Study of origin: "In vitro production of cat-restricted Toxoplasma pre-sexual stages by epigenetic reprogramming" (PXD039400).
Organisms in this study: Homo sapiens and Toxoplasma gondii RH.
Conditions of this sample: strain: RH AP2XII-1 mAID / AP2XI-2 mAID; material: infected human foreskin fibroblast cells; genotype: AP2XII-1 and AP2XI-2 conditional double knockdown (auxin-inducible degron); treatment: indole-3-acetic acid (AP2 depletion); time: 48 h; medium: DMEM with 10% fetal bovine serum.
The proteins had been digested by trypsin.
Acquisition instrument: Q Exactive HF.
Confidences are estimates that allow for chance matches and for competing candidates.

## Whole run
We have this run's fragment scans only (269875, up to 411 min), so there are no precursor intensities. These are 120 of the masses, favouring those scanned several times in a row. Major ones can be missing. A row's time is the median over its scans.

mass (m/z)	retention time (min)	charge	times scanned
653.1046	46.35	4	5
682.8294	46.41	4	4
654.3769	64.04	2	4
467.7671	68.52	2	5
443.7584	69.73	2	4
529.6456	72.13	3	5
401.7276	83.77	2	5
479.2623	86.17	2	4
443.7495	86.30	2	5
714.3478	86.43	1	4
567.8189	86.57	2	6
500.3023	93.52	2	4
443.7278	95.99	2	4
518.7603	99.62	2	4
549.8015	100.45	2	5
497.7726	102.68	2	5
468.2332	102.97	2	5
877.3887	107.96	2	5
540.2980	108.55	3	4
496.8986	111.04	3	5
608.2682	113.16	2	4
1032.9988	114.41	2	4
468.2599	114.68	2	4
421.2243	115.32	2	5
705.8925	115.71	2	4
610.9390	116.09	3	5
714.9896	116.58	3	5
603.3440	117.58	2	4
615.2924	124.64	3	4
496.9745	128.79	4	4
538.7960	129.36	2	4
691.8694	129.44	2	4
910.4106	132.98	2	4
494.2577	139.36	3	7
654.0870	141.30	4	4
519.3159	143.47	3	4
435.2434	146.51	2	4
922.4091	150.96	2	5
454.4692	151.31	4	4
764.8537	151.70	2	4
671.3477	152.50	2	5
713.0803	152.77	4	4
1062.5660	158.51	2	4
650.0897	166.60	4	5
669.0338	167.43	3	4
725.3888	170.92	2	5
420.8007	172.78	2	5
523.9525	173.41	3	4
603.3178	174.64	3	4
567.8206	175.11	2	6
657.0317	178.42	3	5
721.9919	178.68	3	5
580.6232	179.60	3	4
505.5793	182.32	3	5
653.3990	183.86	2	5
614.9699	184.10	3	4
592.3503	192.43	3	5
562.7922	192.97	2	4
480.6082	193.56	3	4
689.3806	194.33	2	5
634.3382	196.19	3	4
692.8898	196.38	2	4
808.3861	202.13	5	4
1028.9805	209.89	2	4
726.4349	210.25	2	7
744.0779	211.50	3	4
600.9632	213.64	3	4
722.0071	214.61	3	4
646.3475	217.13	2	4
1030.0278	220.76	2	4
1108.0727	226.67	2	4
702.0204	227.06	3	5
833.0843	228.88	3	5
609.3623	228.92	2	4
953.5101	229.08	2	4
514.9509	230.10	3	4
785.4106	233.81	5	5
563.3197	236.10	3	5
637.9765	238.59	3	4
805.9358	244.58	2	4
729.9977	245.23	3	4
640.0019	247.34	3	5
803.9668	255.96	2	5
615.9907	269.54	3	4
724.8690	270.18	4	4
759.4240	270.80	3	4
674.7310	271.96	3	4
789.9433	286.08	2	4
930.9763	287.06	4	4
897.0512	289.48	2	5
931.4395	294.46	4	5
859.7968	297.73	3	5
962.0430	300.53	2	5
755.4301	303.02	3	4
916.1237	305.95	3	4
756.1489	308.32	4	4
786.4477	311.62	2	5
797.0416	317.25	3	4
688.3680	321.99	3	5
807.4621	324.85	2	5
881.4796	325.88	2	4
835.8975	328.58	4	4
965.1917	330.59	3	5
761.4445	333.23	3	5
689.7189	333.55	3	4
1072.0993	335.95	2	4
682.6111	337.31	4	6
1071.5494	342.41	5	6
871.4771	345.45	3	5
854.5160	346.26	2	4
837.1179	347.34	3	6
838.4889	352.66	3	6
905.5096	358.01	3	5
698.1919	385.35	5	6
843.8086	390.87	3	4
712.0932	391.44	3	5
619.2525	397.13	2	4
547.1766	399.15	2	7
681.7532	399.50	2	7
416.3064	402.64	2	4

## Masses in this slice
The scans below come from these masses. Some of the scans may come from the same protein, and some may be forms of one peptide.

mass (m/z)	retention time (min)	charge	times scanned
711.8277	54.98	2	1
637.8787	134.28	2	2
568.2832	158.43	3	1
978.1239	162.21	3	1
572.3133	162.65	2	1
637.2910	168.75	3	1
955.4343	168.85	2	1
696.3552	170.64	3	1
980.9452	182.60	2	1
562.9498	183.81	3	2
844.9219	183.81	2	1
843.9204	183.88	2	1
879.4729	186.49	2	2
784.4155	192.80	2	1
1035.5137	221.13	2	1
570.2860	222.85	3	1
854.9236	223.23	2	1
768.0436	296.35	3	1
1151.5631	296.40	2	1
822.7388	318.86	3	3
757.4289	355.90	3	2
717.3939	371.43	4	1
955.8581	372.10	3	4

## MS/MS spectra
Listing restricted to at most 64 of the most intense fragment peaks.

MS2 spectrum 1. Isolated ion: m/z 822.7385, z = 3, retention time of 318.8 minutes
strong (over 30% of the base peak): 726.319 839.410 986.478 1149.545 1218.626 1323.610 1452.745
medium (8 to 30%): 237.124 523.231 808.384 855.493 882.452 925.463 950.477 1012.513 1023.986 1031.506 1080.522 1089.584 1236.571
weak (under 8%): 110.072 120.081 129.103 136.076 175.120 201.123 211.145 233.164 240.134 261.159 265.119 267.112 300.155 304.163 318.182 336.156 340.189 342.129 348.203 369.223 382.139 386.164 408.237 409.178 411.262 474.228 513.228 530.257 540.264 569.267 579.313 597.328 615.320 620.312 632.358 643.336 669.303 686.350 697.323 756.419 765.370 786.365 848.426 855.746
Fragment assignments: 175.12 -> y1 +R, 540.26 -> y3 +W[+31.9898]F, 669.30 -> y4 +E, 726.32 -> y5 +G, 839.41 -> y6 +L, 986.48 -> y7 +F, 1149.55 -> y8 +Y, 1236.57 -> y9 +S, 1323.61 -> y10 +S, 597.33 -> b5, 523.23 -> y3-NH3, 240.13 -> b2-H2O, 579.31 -> b5-H2O, 1012.51 -> b9-H2O, 201.12 -> internal-SL, 233.16 -> internal-IF-CO, 261.16 -> internal-IF, 300.16 -> internal-LGE, 318.18 -> internal-FLG, 340.19 -> internal-PEI, 615.32 -> internal-PEIFQ, 686.35 -> internal-PEIFQA, 120.08 -> imm. F, 136.08 -> imm. Y
Putative peptide: EKPEIFQASLSSYFLGEW[+31.9898]FR
Match probability: 0.85

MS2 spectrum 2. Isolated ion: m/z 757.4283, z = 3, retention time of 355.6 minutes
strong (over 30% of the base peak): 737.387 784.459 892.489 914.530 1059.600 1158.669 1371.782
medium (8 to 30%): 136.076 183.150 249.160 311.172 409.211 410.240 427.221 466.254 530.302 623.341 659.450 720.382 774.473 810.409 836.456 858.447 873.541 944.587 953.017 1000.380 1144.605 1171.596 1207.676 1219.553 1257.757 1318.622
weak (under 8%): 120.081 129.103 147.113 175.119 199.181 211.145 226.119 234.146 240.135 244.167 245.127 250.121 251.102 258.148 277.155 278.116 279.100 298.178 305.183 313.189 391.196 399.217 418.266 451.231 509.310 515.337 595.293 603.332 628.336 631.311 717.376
Fragment assignments: 147.11 -> y1 +K, 234.15 -> y2 +S, 305.18 -> y3 +A, 418.27 -> y4 +I, 659.45 -> y6 +KL, 774.47 -> y7 +D, 873.54 -> y8 +V, 944.59 -> y9 +A, 1059.60 -> y10 +D, 530.30 -> y10^2, 1158.67 -> y11 +V, 1257.76 -> y12 +V, 1371.78 -> y13 +N, 784.46 -> y15^2 +PV, 892.49 -> y17^2 +SE, 277.16 -> b2 +YL, 129.10 -> y1-H2O, 249.16 -> a2, 183.15 -> internal-LP-CO, 211.15 -> internal-LP, 298.18 -> internal-PLS, 311.17 -> internal-PVN, 313.19 -> internal-VNV, 410.24 -> internal-PVNV, 427.22 -> internal-PLSE, 509.31 -> internal-PVNVV, 623.34 -> internal-PLSEPV, 136.08 -> imm. Y
Putative peptide: YLPLSEPVNVVDAVDKLIASK
Match probability: 0.99

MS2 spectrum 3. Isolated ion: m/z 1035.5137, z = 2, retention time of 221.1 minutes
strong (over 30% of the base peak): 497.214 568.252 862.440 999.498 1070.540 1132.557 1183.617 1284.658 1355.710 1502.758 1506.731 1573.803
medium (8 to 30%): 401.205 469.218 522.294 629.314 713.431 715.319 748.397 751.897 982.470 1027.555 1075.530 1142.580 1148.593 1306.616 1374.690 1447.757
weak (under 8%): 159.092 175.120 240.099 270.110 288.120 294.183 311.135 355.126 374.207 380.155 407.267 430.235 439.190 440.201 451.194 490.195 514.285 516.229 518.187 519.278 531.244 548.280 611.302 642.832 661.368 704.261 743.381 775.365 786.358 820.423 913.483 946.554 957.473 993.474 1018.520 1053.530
Fragment assignments: 175.12 -> y1 +R, 548.28 -> y5, 661.37 -> y6 +L, 748.40 -> y7 +S, 862.44 -> y8 +N, 999.50 -> y9 +H, 1070.54 -> y10 +A, 1183.62 -> y11 +L, 1284.66 -> y12 +T, 642.83 -> y12^2, 1355.71 -> y13 +A, 1502.76 -> y14 +F, 751.90 -> y14^2, 1573.80 -> y15 +A, 240.10 -> b2 +[-17.0265]-QQ, 311.14 -> b3 +A, 497.21 -> b4 +W, 568.25 -> b5 +A, 715.32 -> b6 +F, 786.36 -> b7 +A, 743.38 -> y14-NH3^2, 982.47 -> b9-H2O, 1053.53 -> b10-H2O, 469.22 -> a4, 159.09 -> imm. W
Putative peptide: [-17.0265]-QQAWAFATLAHNSLNSATR
Match probability: 0.99

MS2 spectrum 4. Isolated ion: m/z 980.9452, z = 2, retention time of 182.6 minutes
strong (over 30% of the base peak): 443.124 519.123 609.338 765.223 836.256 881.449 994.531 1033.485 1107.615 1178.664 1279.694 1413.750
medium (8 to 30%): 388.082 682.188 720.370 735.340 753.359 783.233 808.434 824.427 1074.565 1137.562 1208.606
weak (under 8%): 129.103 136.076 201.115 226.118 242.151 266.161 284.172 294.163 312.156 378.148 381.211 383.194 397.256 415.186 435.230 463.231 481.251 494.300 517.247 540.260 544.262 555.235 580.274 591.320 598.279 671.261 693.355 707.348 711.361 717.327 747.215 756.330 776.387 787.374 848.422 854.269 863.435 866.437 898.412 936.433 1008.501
Fragment assignments: 284.17 -> y2 +HK, 397.26 -> y3 +I, 609.34 -> y5 +PD, 824.43 -> y7 +SQ, 881.45 -> y8 +G, 994.53 -> y9 +I, 1107.62 -> y10 +L, 1178.66 -> y11 +A, 1279.69 -> y12 +T, 388.08 -> b3 +C[+39.9949]ED, 519.12 -> b4 +M, 682.19 -> b5 +Y, 783.23 -> b6 +T, 854.27 -> b7 +A, 129.10 -> y1-H2O, 266.16 -> y2-H2O, 591.32 -> y5-H2O, 720.37 -> y6-NH3, 863.44 -> y8-H2O, 765.22 -> b6-H2O, 836.26 -> b7-H2O, 226.12 -> internal-QP, 463.23 -> internal-PDIH, 136.08 -> imm. Y
Putative peptide: C[+39.9949]EDMYTALIGSQPDIHK
Match probability: 0.70

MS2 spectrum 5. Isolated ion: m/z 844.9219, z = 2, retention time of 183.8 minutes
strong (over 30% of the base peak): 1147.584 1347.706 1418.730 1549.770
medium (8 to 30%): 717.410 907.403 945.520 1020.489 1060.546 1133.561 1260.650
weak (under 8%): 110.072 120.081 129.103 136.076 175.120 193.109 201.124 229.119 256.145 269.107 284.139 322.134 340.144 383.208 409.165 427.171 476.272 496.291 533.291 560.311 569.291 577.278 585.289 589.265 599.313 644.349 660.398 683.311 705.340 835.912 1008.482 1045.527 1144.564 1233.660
Fragment assignments: 175.12 -> y1 +R, 717.41 -> y6, 945.52 -> y8 +VE, 1060.55 -> y9 +D, 1147.58 -> y10 +S, 1260.65 -> y11 +L, 1347.71 -> y12 +S, 1418.73 -> y13 +A, 1549.77 -> y14 +M, 269.11 -> b2 +HM, 340.14 -> b3 +A, 427.17 -> b4 +S, 322.13 -> b3-H2O, 409.17 -> b4-H2O, 201.12 -> internal-SL, 229.12 -> internal-VE, 110.07 -> imm. H
Putative peptide: HMASLSDVEAMNLLR picked at isotope +2
Match probability: 0.99

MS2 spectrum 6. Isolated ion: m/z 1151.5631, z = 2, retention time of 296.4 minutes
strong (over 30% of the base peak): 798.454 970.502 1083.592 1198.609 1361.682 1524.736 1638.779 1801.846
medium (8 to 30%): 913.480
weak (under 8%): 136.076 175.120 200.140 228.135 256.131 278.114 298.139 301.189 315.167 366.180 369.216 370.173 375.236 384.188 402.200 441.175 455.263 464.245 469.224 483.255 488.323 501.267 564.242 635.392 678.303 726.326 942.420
Fragment assignments: 175.12 -> y1 +R, 375.24 -> y3 +SI, 488.32 -> y4 +I, 635.39 -> y5 +F, 798.45 -> y6 +Y, 913.48 -> y7 +D, 970.50 -> y8 +G, 1083.59 -> y9 +I, 1198.61 -> y10 +D, 1361.68 -> y11 +Y, 1524.74 -> y12 +Y, 1638.78 -> y13 +N, 1801.85 -> y14 +Y, 228.14 -> b2 +NI, 315.17 -> b3 +S, 402.20 -> b4 +S, 501.27 -> b5 +V, 298.14 -> b3-NH3, 384.19 -> b4-H2O, 483.26 -> b5-H2O, 200.14 -> a2, 278.11 -> internal-YN, 441.18 -> internal-YNY, 136.08 -> imm. Y
Putative peptide: NISSVYNYYDIGDYFISIR
Match probability: 0.99

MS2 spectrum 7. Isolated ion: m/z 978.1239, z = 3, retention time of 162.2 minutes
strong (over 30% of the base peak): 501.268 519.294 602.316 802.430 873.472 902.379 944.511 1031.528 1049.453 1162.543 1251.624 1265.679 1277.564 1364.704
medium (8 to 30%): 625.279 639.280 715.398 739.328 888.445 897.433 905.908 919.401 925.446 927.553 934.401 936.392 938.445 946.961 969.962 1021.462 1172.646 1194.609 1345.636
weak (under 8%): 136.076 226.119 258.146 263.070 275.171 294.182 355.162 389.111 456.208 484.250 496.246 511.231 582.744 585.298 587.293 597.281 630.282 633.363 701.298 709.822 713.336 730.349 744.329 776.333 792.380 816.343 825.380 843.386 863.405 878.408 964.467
Fragment assignments: 275.17 -> y2 +QK, 501.27 -> y4 +PE, 602.32 -> y5 +T, 715.40 -> y6 +I, 802.43 -> y7 +S, 873.47 -> y8 +A, 944.51 -> y9 +A, 1031.53 -> y10 +S, 1194.61 -> y11 +Y, 1251.62 -> y12 +G, 1364.70 -> y13 +L, 625.28 -> b5, 739.33 -> b6 +N, 902.38 -> b7 +Y, 1049.45 -> b8 +F, 1162.54 -> b9 +I, 1277.56 -> b10 +D, 639.28 -> b10^2, 258.15 -> y2-NH3, 585.30 -> y5-NH3, 630.28 -> b10-H2O^2, 1021.46 -> b18-H2O^2, 597.28 -> a5, 263.07 -> internal-DM[+15.9949], 355.16 -> internal-PEQ, 456.21 -> internal-TPEQ, 136.08 -> imm. Y
Putative peptide: IDC[+57.0215]VHNYFIDM[+15.9949]GSLGYSAASITPEQK
Match probability: 0.99

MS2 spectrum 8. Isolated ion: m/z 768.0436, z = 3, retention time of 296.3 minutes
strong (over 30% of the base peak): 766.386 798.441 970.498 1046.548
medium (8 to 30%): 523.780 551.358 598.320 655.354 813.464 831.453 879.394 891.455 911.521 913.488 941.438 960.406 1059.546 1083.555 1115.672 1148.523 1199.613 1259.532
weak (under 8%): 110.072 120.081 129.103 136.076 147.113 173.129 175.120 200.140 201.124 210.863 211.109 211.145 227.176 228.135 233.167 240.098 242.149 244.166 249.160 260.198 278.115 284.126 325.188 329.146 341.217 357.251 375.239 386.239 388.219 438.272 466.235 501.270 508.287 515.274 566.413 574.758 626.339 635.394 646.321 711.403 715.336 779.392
Same neutral mass as scan 6, at another charge and at about the same time. Shared peaks include scan 6's b2, b5, y1, y3, y5, y6, y7 and y8.
Fragment assignments: 175.12 -> y1 +R, 375.24 -> y3 +SI, 635.39 -> y5 +FI, 798.44 -> y6 +Y, 913.49 -> y7 +D, 970.50 -> y8 +G, 228.14 -> b2 +NI, 501.27 -> b5 +SSV, 941.44 -> b8 +YNY, 211.11 -> b2-NH3, 646.32 -> b6-H2O, 200.14 -> a2, 120.08 -> imm. F, 136.08 -> imm. Y
Putative peptide: NISSVYNYYDIGDYFISIR
Match probability: 0.99

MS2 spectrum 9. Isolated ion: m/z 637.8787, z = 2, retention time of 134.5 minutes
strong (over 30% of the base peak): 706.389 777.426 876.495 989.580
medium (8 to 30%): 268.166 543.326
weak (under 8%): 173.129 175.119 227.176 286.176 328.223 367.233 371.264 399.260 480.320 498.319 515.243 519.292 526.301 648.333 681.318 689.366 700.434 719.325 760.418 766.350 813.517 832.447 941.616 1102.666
Fragment assignments: 175.12 -> y1 +R, 543.33 -> y5, 706.39 -> y6 +Y, 777.43 -> y7 +A, 876.50 -> y8 +V, 989.58 -> y9 +L, 1102.67 -> y10 +L, 286.18 -> b3 +ATL, 399.26 -> b4 +L, 526.30 -> y5-NH3, 689.37 -> y6-NH3, 268.17 -> b3-H2O, 480.32 -> b5-H2O, 371.26 -> a4, 227.18 -> internal-LL, 328.22 -> internal-TLL
Putative peptide: ATLLVAYPASIR
Match probability: 0.99

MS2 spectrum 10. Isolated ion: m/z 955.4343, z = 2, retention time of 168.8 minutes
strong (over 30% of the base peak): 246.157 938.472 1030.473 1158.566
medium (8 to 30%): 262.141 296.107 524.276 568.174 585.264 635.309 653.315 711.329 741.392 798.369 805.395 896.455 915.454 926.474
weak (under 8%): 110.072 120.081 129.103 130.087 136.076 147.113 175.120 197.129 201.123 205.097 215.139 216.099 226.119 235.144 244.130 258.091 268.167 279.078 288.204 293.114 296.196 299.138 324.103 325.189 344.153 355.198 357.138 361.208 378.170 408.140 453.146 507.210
Fragment assignments: 147.11 -> y1 +K, 262.14 -> y2 +D, 361.21 -> y3 +V, 524.28 -> y4 +Y, 653.32 -> y5 +E, 915.45 -> y7 +YV, 1030.47 -> y8 +D, 1158.57 -> y9 +K, 324.10 -> b2 +C[+57.0215]Y, 453.15 -> b3 +E, 568.17 -> b4 +D, 129.10 -> y1-H2O, 130.09 -> y1-NH3, 244.13 -> y2-H2O, 635.31 -> y5-H2O, 296.11 -> a2, 293.11 -> internal-YE, 378.17 -> internal-DYV, 408.14 -> internal-YED, 507.21 -> internal-DYVE, 136.08 -> imm. Y
Putative peptide: C[+57.0215]YEDALKDYVEYVDK
Match probability: 0.99

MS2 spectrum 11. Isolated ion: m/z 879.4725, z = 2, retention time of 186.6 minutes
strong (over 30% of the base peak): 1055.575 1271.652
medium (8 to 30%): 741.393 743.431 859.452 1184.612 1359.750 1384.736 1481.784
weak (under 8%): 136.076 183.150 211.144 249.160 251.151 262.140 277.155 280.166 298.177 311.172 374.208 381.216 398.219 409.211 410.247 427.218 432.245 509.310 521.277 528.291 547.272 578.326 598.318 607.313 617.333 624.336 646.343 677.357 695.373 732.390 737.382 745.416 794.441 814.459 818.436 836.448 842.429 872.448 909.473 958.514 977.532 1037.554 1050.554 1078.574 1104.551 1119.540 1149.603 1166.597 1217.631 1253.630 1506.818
Compared with scan 2, the neutral mass is about 512.33 Da lighter. Shared peaks include scan 2's b2. Shifted by that mass: scan 2's y7 to 262.14 (y2 here), y9 to 432.25 (y4 here), y10 to 547.27 (y5 here), y11 to 646.34 (y6 here), y12 to 745.42 (y7 here).
Fragment assignments: 262.14 -> y2 +DK, 432.25 -> y4 +AV, 547.27 -> y5 +D, 646.34 -> y6 +V, 745.42 -> y7 +V, 859.45 -> y8 +N, 958.51 -> y9 +V, 1055.58 -> y10 +P, 528.29 -> y10^2, 1184.61 -> y11 +E, 1271.65 -> y12 +S, 1384.74 -> y13 +L, 1481.78 -> y14 +P, 741.39 -> y14^2, 277.16 -> b2 +YL, 374.21 -> b3 +P, 842.43 -> y8-NH3, 1037.55 -> y10-H2O, 1166.60 -> y11-H2O, 1253.63 -> y12-H2O, 732.39 -> y14-H2O^2, 249.16 -> a2, 183.15 -> internal-LP-CO, 211.14 -> internal-LP, 280.17 -> internal-PLS-H2O, 298.18 -> internal-PLS, 311.17 -> internal-PVN, 427.22 -> internal-PLSE, 509.31 -> internal-PVNVV, 624.34 -> internal-PVNVVD, 136.08 -> imm. Y
Putative peptide: YLPLSEPVNVVDAVDK
Match probability: 0.99
Probably mixed in: IHFPLATYAPVISAEK [z=2] - 251.15 -> b2, 398.22 -> b3, 743.43 -> y7, 977.53 -> y9, 1078.57 -> y10, 1359.75 -> y13, 1506.82 -> y14

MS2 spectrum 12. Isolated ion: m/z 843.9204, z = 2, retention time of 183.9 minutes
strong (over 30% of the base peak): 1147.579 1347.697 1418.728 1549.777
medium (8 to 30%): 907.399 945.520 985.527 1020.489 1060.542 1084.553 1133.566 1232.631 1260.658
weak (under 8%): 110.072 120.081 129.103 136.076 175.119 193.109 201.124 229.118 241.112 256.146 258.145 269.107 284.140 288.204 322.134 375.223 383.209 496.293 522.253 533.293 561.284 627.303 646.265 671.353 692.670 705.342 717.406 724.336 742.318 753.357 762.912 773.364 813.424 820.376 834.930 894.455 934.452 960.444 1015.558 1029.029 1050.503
Fragment assignments: 175.12 -> y1 +R, 288.20 -> y2 +L, 717.41 -> y6, 945.52 -> y8 +VE, 1060.54 -> y9 +D, 1147.58 -> y10 +S, 1260.66 -> y11 +L, 1347.70 -> y12 +S, 1418.73 -> y13 +A, 1549.78 -> y14 +M, 269.11 -> b2 +HM, 742.32 -> b7, 322.13 -> b3-H2O, 522.25 -> b5-H2O, 241.11 -> a2, 201.12 -> internal-SL, 229.12 -> internal-VE, 110.07 -> imm. H
Putative peptide: HMASLSDVEAMNLLR
Match probability: 0.99
Probably mixed in: AVPWVILSDGDGTVEK [z=2] - 375.22 -> y3, 533.29 -> y5, 705.34 -> y7, 907.40 -> y9, 1020.49 -> y10, 1133.57 -> y11, 1232.63 -> y12

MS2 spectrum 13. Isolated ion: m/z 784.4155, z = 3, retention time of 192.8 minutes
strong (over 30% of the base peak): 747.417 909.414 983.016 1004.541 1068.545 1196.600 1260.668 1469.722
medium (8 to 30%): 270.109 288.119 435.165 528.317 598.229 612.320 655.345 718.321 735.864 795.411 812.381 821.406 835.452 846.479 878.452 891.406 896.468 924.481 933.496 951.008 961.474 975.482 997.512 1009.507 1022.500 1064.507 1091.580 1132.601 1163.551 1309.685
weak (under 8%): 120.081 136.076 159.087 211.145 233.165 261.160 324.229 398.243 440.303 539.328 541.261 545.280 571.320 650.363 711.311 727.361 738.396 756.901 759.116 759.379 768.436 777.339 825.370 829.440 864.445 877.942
Fragment assignments: 398.24 -> y4, 545.28 -> y5 +M[+15.9949], 795.41 -> y7 +HI, 896.47 -> y8 +T, 997.51 -> y9 +T, 1068.55 -> y10 +A, 1196.60 -> y11 +Q, 1309.69 -> y12 +I, 655.35 -> y12^2, 1469.72 -> y13 +C[+57.0215], 821.41 -> y15^2 +TA, 877.94 -> y16^2 +L, 983.02 -> y18^2 +PL, 288.12 -> b3 +GTE, 878.45 -> y8-H2O, 1132.60 -> y11-CH4SO, 270.11 -> b3-H2O, 324.23 -> internal-PLL
Putative peptide: GTEVPLLTAC[+57.0215]IQATTHIM[+15.9949]GPPK
Match probability: 0.90

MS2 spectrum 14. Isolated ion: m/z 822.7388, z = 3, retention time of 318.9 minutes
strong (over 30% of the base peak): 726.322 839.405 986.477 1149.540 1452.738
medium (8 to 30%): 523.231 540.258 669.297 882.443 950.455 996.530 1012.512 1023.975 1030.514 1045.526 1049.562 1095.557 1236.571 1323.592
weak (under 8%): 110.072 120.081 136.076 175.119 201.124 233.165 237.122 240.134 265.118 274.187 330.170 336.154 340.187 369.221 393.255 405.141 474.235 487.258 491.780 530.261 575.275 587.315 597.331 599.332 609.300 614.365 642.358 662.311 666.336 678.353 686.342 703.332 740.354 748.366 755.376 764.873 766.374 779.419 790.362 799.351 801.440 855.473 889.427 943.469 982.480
Same precursor as scan 1 and at about the same time. Recurring here: that scan's y3, y4, y5, y6, y7, y8, y9 and y10.
Fragment assignments: 175.12 -> y1 +R, 540.26 -> y3 +W[+31.9898]F, 669.30 -> y4 +E, 726.32 -> y5 +G, 839.41 -> y6 +L, 986.48 -> y7 +F, 1149.54 -> y8 +Y, 575.28 -> y8^2, 1236.57 -> y9 +S, 1323.59 -> y10 +S, 662.31 -> y10^2, 597.33 -> b5, 1030.51 -> b9, 523.23 -> y3-NH3, 240.13 -> b2-H2O, 1012.51 -> b9-H2O, 201.12 -> internal-SL, 340.19 -> internal-PEI, 405.14 -> internal-GEW[+31.9898], 487.26 -> internal-PEIF, 120.08 -> imm. F, 136.08 -> imm. Y
Putative peptide: EKPEIFQASLSSYFLGEW[+31.9898]FR
Match probability: 0.85

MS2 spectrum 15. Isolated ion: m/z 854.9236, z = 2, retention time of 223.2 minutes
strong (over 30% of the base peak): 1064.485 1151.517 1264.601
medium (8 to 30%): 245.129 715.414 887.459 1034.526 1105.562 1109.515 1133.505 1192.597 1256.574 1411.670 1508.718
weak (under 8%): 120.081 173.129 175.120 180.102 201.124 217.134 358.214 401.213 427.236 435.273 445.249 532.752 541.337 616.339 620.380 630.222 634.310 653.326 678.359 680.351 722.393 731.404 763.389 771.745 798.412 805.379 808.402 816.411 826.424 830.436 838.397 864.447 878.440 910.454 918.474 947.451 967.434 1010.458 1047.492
Fragment assignments: 175.12 -> y1 +R, 435.27 -> y3 +LF, 678.36 -> y5 +QD, 838.40 -> y6 +C[+57.0215], 967.43 -> y7 +E, 1064.49 -> y8 +P, 532.75 -> y8^2, 1151.52 -> y9 +S, 1264.60 -> y10 +I, 1411.67 -> y11 +F, 1508.72 -> y12 +P, 201.12 -> b2 +SI, 445.25 -> b4 +PF, 1133.51 -> y9-H2O, 427.24 -> b4-H2O, 1256.57 -> b11-H2O, 173.13 -> a2, 217.13 -> internal-PF-CO, 245.13 -> internal-PF, 358.21 -> internal-IPF, 630.22 -> internal-PEC[+57.0215]QD, 120.08 -> imm. F
Putative peptide: SIPFISPEC[+57.0215]QDLFR
Match probability: 0.99

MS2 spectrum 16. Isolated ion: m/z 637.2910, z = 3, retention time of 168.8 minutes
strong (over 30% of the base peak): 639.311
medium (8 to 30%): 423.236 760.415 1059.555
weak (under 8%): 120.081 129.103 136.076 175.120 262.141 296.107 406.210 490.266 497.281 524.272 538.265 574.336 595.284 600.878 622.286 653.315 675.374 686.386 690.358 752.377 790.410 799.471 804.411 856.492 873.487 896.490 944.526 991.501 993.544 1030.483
Same neutral mass as scan 10, in a different charge state and at about the same time. Shared peaks include that scan's y2, y4, y5 and y8.
Fragment assignments: 262.14 -> y2 +DK, 524.27 -> y4 +YV, 653.32 -> y5 +E, 752.38 -> y6 +V, 1030.48 -> y8 +DY, 129.10 -> y1-H2O, 296.11 -> a2, 136.08 -> imm. Y
Putative peptide: C[+57.0215]YEDALKDYVEYVDK
Match probability: 0.90

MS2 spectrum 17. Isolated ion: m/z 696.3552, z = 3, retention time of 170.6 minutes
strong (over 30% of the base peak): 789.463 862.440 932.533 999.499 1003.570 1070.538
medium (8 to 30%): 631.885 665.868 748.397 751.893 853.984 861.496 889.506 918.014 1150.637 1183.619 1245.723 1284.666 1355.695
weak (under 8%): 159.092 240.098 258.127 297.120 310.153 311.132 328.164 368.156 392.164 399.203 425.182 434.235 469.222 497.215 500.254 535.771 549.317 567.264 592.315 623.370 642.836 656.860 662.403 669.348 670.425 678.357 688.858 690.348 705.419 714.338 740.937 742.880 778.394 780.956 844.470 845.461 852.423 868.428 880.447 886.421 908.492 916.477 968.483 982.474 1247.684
Relative to scan 3, the neutral mass is about 17.03 Da heavier. Shared peaks include that scan's y8, y9, y10, y11, y12, y12^2, y13 and y14^2. Shifted by that mass: scan 3's b3 to 328.16.
Fragment assignments: 434.24 -> y4, 748.40 -> y7 +SLN, 862.44 -> y8 +N, 999.50 -> y9 +H, 500.25 -> y9^2, 1070.54 -> y10 +A, 535.77 -> y10^2, 1183.62 -> y11 +L, 592.32 -> y11^2, 1284.67 -> y12 +T, 642.84 -> y12^2, 1355.70 -> y13 +A, 678.36 -> y13^2, 751.89 -> y14^2 +F, 880.45 -> y16^2 +WA, 328.16 -> b3 +QQA, 982.47 -> y9-NH3, 669.35 -> y13-H2O^2, 742.88 -> y14-H2O^2, 778.39 -> y15-H2O^2, 240.10 -> b2-NH3, 310.15 -> b3-H2O, 311.13 -> b3-NH3, 497.22 -> b4-NH3, 567.26 -> b5-H2O, 714.34 -> b6-H2O, 886.42 -> b8-H2O, 690.35 -> p-H2O^3, 159.09 -> imm. W
Putative peptide: QQAWAFATLAHNSLNSATR
Match probability: 0.99

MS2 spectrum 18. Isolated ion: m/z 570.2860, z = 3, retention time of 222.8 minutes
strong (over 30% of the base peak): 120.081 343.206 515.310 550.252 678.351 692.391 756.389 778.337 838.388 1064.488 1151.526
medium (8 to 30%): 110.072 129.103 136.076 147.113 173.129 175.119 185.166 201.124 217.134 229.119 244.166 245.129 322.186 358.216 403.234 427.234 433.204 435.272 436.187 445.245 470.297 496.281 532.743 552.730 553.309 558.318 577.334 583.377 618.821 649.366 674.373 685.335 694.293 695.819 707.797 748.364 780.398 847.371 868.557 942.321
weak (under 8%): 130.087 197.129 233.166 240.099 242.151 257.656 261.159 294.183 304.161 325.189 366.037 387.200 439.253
The same neutral mass as scan 15, in a different charge state and at about the same time. The peaks in common include that scan's b4, y1, y3, y5, y6, y8, y8^2 and y9.
Fragment assignments: 175.12 -> y1 +R, 322.19 -> y2 +F, 435.27 -> y3 +L, 678.35 -> y5 +QD, 838.39 -> y6 +C[+57.0215], 1064.49 -> y8 +PE, 532.74 -> y8^2, 1151.53 -> y9 +S, 201.12 -> b2 +SI, 445.25 -> b4 +PF, 558.32 -> b5 +I, 427.23 -> b4-H2O, 173.13 -> a2, 120.08 -> imm. F
Putative peptide: SIPFISPEC[+57.0215]QDLFR
Match probability: 0.99

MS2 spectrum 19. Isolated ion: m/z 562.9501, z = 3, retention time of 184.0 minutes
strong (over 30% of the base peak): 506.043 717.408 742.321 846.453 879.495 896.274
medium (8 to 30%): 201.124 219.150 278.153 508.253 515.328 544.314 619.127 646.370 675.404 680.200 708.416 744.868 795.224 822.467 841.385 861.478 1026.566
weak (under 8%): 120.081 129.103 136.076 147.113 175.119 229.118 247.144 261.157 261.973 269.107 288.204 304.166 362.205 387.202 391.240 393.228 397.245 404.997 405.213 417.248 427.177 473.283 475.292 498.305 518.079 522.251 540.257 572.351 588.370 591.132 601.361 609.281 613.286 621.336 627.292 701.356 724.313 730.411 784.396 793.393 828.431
Same neutral mass as scan 12, in a different charge state and at about the same time. The peaks in common include that scan's b2, b7, y1, y2 and y6.
Fragment assignments: 175.12 -> y1 +R, 288.20 -> y2 +L, 515.33 -> y4 +NL, 646.37 -> y5 +M, 717.41 -> y6 +A, 846.45 -> y7 +E, 269.11 -> b2 +HM, 427.18 -> b4 +AS, 540.26 -> b5 +L, 627.29 -> b6 +S, 742.32 -> b7 +D, 841.39 -> b8 +V, 498.31 -> y4-NH3, 828.43 -> y7-H2O, 701.36 -> y13-NH3^2, 522.25 -> b5-H2O, 609.28 -> b6-H2O, 724.31 -> b7-H2O
Putative peptide: HMASLSDVEAMNLLR
Match probability: 0.99

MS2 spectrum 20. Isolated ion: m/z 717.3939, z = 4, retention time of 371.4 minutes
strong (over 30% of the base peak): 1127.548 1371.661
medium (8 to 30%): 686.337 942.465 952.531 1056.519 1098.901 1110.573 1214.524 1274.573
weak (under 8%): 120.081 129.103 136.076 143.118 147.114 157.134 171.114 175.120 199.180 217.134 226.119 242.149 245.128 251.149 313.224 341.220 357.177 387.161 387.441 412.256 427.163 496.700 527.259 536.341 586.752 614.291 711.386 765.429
Fragment assignments: 147.11 -> y1 +K, 527.26 -> y4 +HQD, 614.29 -> y5 +S, 942.47 -> y8 +SQI, 1056.52 -> y9 +N, 1127.55 -> y10 +A, 1371.66 -> y12 +PF, 686.34 -> y12^2, 171.11 -> b2 +GL, 129.10 -> y1-H2O, 143.12 -> a2, 217.13 -> internal-PF-CO, 242.15 -> internal-QI, 245.13 -> internal-PF, 341.22 -> internal-VALG, 120.08 -> imm. F
Putative peptide: GLTGSTVALGLLALAGVPFANSQISHQDK picked at isotope +1
Match probability: 0.90

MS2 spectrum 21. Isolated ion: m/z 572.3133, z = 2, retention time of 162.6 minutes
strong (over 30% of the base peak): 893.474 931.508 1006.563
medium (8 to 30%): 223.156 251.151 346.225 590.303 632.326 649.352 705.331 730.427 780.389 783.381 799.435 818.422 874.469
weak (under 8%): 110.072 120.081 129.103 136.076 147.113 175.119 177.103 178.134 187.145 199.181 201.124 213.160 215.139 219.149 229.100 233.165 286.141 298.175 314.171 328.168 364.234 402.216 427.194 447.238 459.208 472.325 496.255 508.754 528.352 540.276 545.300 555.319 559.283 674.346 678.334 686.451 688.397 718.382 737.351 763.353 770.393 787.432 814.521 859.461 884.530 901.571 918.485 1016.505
Fragment assignments: 175.12 -> y1 +R, 649.35 -> y5, 780.39 -> y6 +M, 893.47 -> y7 +L, 447.24 -> y7^2, 1006.56 -> y8 +L, 251.15 -> b2 +HL, 364.23 -> b3 +L, 632.33 -> y5-NH3, 346.23 -> b3-H2O, 223.16 -> a2, 229.10 -> internal-MP, 328.17 -> internal-PMV, 459.21 -> internal-MPMV, 110.07 -> imm. H, 120.08 -> imm. F
Putative peptide: HLLMPMVFR
Match probability: 0.99

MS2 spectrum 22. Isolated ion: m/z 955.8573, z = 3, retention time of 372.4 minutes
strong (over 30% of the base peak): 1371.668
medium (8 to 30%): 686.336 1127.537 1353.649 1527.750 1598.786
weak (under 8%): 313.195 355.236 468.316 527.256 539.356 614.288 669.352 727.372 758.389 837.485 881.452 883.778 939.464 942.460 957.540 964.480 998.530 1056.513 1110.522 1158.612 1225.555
Fragment assignments: 527.26 -> y4, 614.29 -> y5 +S, 727.37 -> y6 +I, 942.46 -> y8 +SQ, 1056.51 -> y9 +N, 1127.54 -> y10 +A, 1371.67 -> y12 +PF, 686.34 -> y12^2, 1527.75 -> y14 +GV, 1598.79 -> y15 +A, 1110.52 -> y10-NH3, 1353.65 -> y12-H2O, 669.35 -> b8-H2O
Putative peptide: GLTGSTVALGLLALAGVPFANSQISHQDK
Match probability: 0.90

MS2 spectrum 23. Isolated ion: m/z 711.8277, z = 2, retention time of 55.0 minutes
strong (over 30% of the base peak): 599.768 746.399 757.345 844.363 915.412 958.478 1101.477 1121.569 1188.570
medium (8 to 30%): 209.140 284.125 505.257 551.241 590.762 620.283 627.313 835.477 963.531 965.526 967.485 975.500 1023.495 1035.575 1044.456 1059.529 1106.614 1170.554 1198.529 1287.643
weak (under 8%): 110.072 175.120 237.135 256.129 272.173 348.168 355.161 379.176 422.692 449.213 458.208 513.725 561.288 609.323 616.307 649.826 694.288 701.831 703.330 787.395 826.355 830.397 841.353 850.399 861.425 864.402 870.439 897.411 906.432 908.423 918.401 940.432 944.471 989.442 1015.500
Fragment assignments: 175.12 -> y1 +R, 505.26 -> y4 +AVC[+57.0215], 620.28 -> y5 +D, 757.35 -> y6 +H, 379.18 -> y6^2, 422.69 -> y7^2 +S, 915.41 -> y8 +A, 458.21 -> y8^2, 1044.46 -> y9 +E, 1101.48 -> y10 +G, 551.24 -> y10^2, 1198.53 -> y11 +P, 599.77 -> y11^2, 918.40 -> b9, 989.44 -> b10 +A, 897.41 -> y8-H2O, 513.73 -> y9-H2O^2, 590.76 -> y11-H2O^2, 284.13 -> internal-PGE, 355.16 -> internal-PGEA, 110.07 -> imm. H
Putative peptide: [-17.0265]-QLPGEASHDAVC[+57.0215]R
Match probability: 0.99

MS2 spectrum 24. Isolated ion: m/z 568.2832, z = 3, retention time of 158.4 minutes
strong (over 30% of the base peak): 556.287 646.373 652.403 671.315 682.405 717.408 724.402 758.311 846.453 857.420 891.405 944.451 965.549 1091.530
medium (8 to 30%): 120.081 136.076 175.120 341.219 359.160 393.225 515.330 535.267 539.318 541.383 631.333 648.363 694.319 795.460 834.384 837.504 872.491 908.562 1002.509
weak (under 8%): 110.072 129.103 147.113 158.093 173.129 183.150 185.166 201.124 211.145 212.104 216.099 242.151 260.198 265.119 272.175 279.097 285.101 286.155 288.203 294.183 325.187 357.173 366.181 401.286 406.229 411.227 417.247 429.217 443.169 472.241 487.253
Against scan 19, this peptide measures about 16.00 Da heavier. Recurring here: scan 19's y1, y2, y4, y5, y6 and y7. Moved by the same mass: that scan's b2 to 285.10, b4 to 443.17, b7 to 758.31.
Fragment assignments: 175.12 -> y1 +R, 288.20 -> y2 +L, 401.29 -> y3 +L, 515.33 -> y4 +N, 646.37 -> y5 +M, 717.41 -> y6 +A, 846.45 -> y7 +E, 285.10 -> b2 +HM[+15.9949], 443.17 -> b4 +AS, 758.31 -> b7 +LSD, 158.09 -> y1-NH3, 694.32 -> b7-CH4SO, 341.22 -> internal-NLL, 110.07 -> imm. H
Putative peptide: HM[+15.9949]ASLSDVEAMNLLR
Match probability: 0.99

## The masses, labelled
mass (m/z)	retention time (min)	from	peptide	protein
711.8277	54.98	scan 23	[-17.0265]-QLPGEASHDAVC[+57.0215]R	Rhoptry neck protein RON3 (V4YW47)
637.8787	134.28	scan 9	ATLLVAYPASIR	Rhoptry neck protein RON3 (V4YW47)
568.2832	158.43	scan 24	HM[+15.9949]ASLSDVEAMNLLR	Rhoptry neck protein RON3 (V4YW47)
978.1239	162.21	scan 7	IDC[+57.0215]VHNYFIDM[+15.9949]GSLGYSAASITPEQK	Rhoptry neck protein RON3 (V4YW47)
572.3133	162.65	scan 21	HLLMPMVFR	Rhoptry neck protein RON3 (V4YW47)
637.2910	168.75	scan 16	C[+57.0215]YEDALKDYVEYVDK	Rhoptry neck protein RON3 (V4YW47)
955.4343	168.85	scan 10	C[+57.0215]YEDALKDYVEYVDK	Rhoptry neck protein RON3 (V4YW47)
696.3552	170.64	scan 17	QQAWAFATLAHNSLNSATR	Rhoptry neck protein RON3 (V4YW47)
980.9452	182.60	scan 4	C[+39.9949]EDMYTALIGSQPDIHK (uncertain)	Rhoptry neck protein RON3 (V4YW47), if the peptide is right
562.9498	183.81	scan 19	HMASLSDVEAMNLLR	Rhoptry neck protein RON3 (V4YW47)
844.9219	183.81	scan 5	HMASLSDVEAMNLLR picked at isotope +2	Rhoptry neck protein RON3 (V4YW47)
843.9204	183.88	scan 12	HMASLSDVEAMNLLR	Rhoptry neck protein RON3 (V4YW47)
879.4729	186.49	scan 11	YLPLSEPVNVVDAVDK	Rhoptry neck protein RON3 (V4YW47)
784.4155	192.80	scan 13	GTEVPLLTAC[+57.0215]IQATTHIM[+15.9949]GPPK	Rhoptry neck protein RON3 (V4YW47)
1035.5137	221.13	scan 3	[-17.0265]-QQAWAFATLAHNSLNSATR	Rhoptry neck protein RON3 (V4YW47)
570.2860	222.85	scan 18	SIPFISPEC[+57.0215]QDLFR	Rhoptry neck protein RON3 (V4YW47)
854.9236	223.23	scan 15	SIPFISPEC[+57.0215]QDLFR	Rhoptry neck protein RON3 (V4YW47)
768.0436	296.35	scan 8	NISSVYNYYDIGDYFISIR	Rhoptry neck protein RON3 (V4YW47)
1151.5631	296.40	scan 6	NISSVYNYYDIGDYFISIR	Rhoptry neck protein RON3 (V4YW47)
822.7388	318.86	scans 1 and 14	EKPEIFQASLSSYFLGEW[+31.9898]FR	Rhoptry neck protein RON3 (V4YW47)
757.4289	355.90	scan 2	YLPLSEPVNVVDAVDKLIASK	Rhoptry neck protein RON3 (V4YW47)
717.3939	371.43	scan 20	GLTGSTVALGLLALAGVPFANSQISHQDK picked at isotope +1	Rhoptry neck protein RON3 (V4YW47)
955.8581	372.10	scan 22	GLTGSTVALGLLALAGVPFANSQISHQDK	Rhoptry neck protein RON3 (V4YW47)

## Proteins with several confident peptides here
- Scans 1, 2, 3, 5, 6, 7, 8, 9, 10, 11, 12, 13, 14, 15, 16, 17, 18, 19, 20, 21, 22, 23 and 24: 14 peptides of Rhoptry neck protein RON3 (BN1205_064400, V4YW47, Toxoplasma gondii). These scans cover residues 1286-1299, 1328-1356, 1374-1397, 1402-1434, 1448-1460, 1595-1636, 1666-1684, 1732-1746, 1756-1781 and 1815-1833 of its 1958 residues. Scan 4 may belong here too.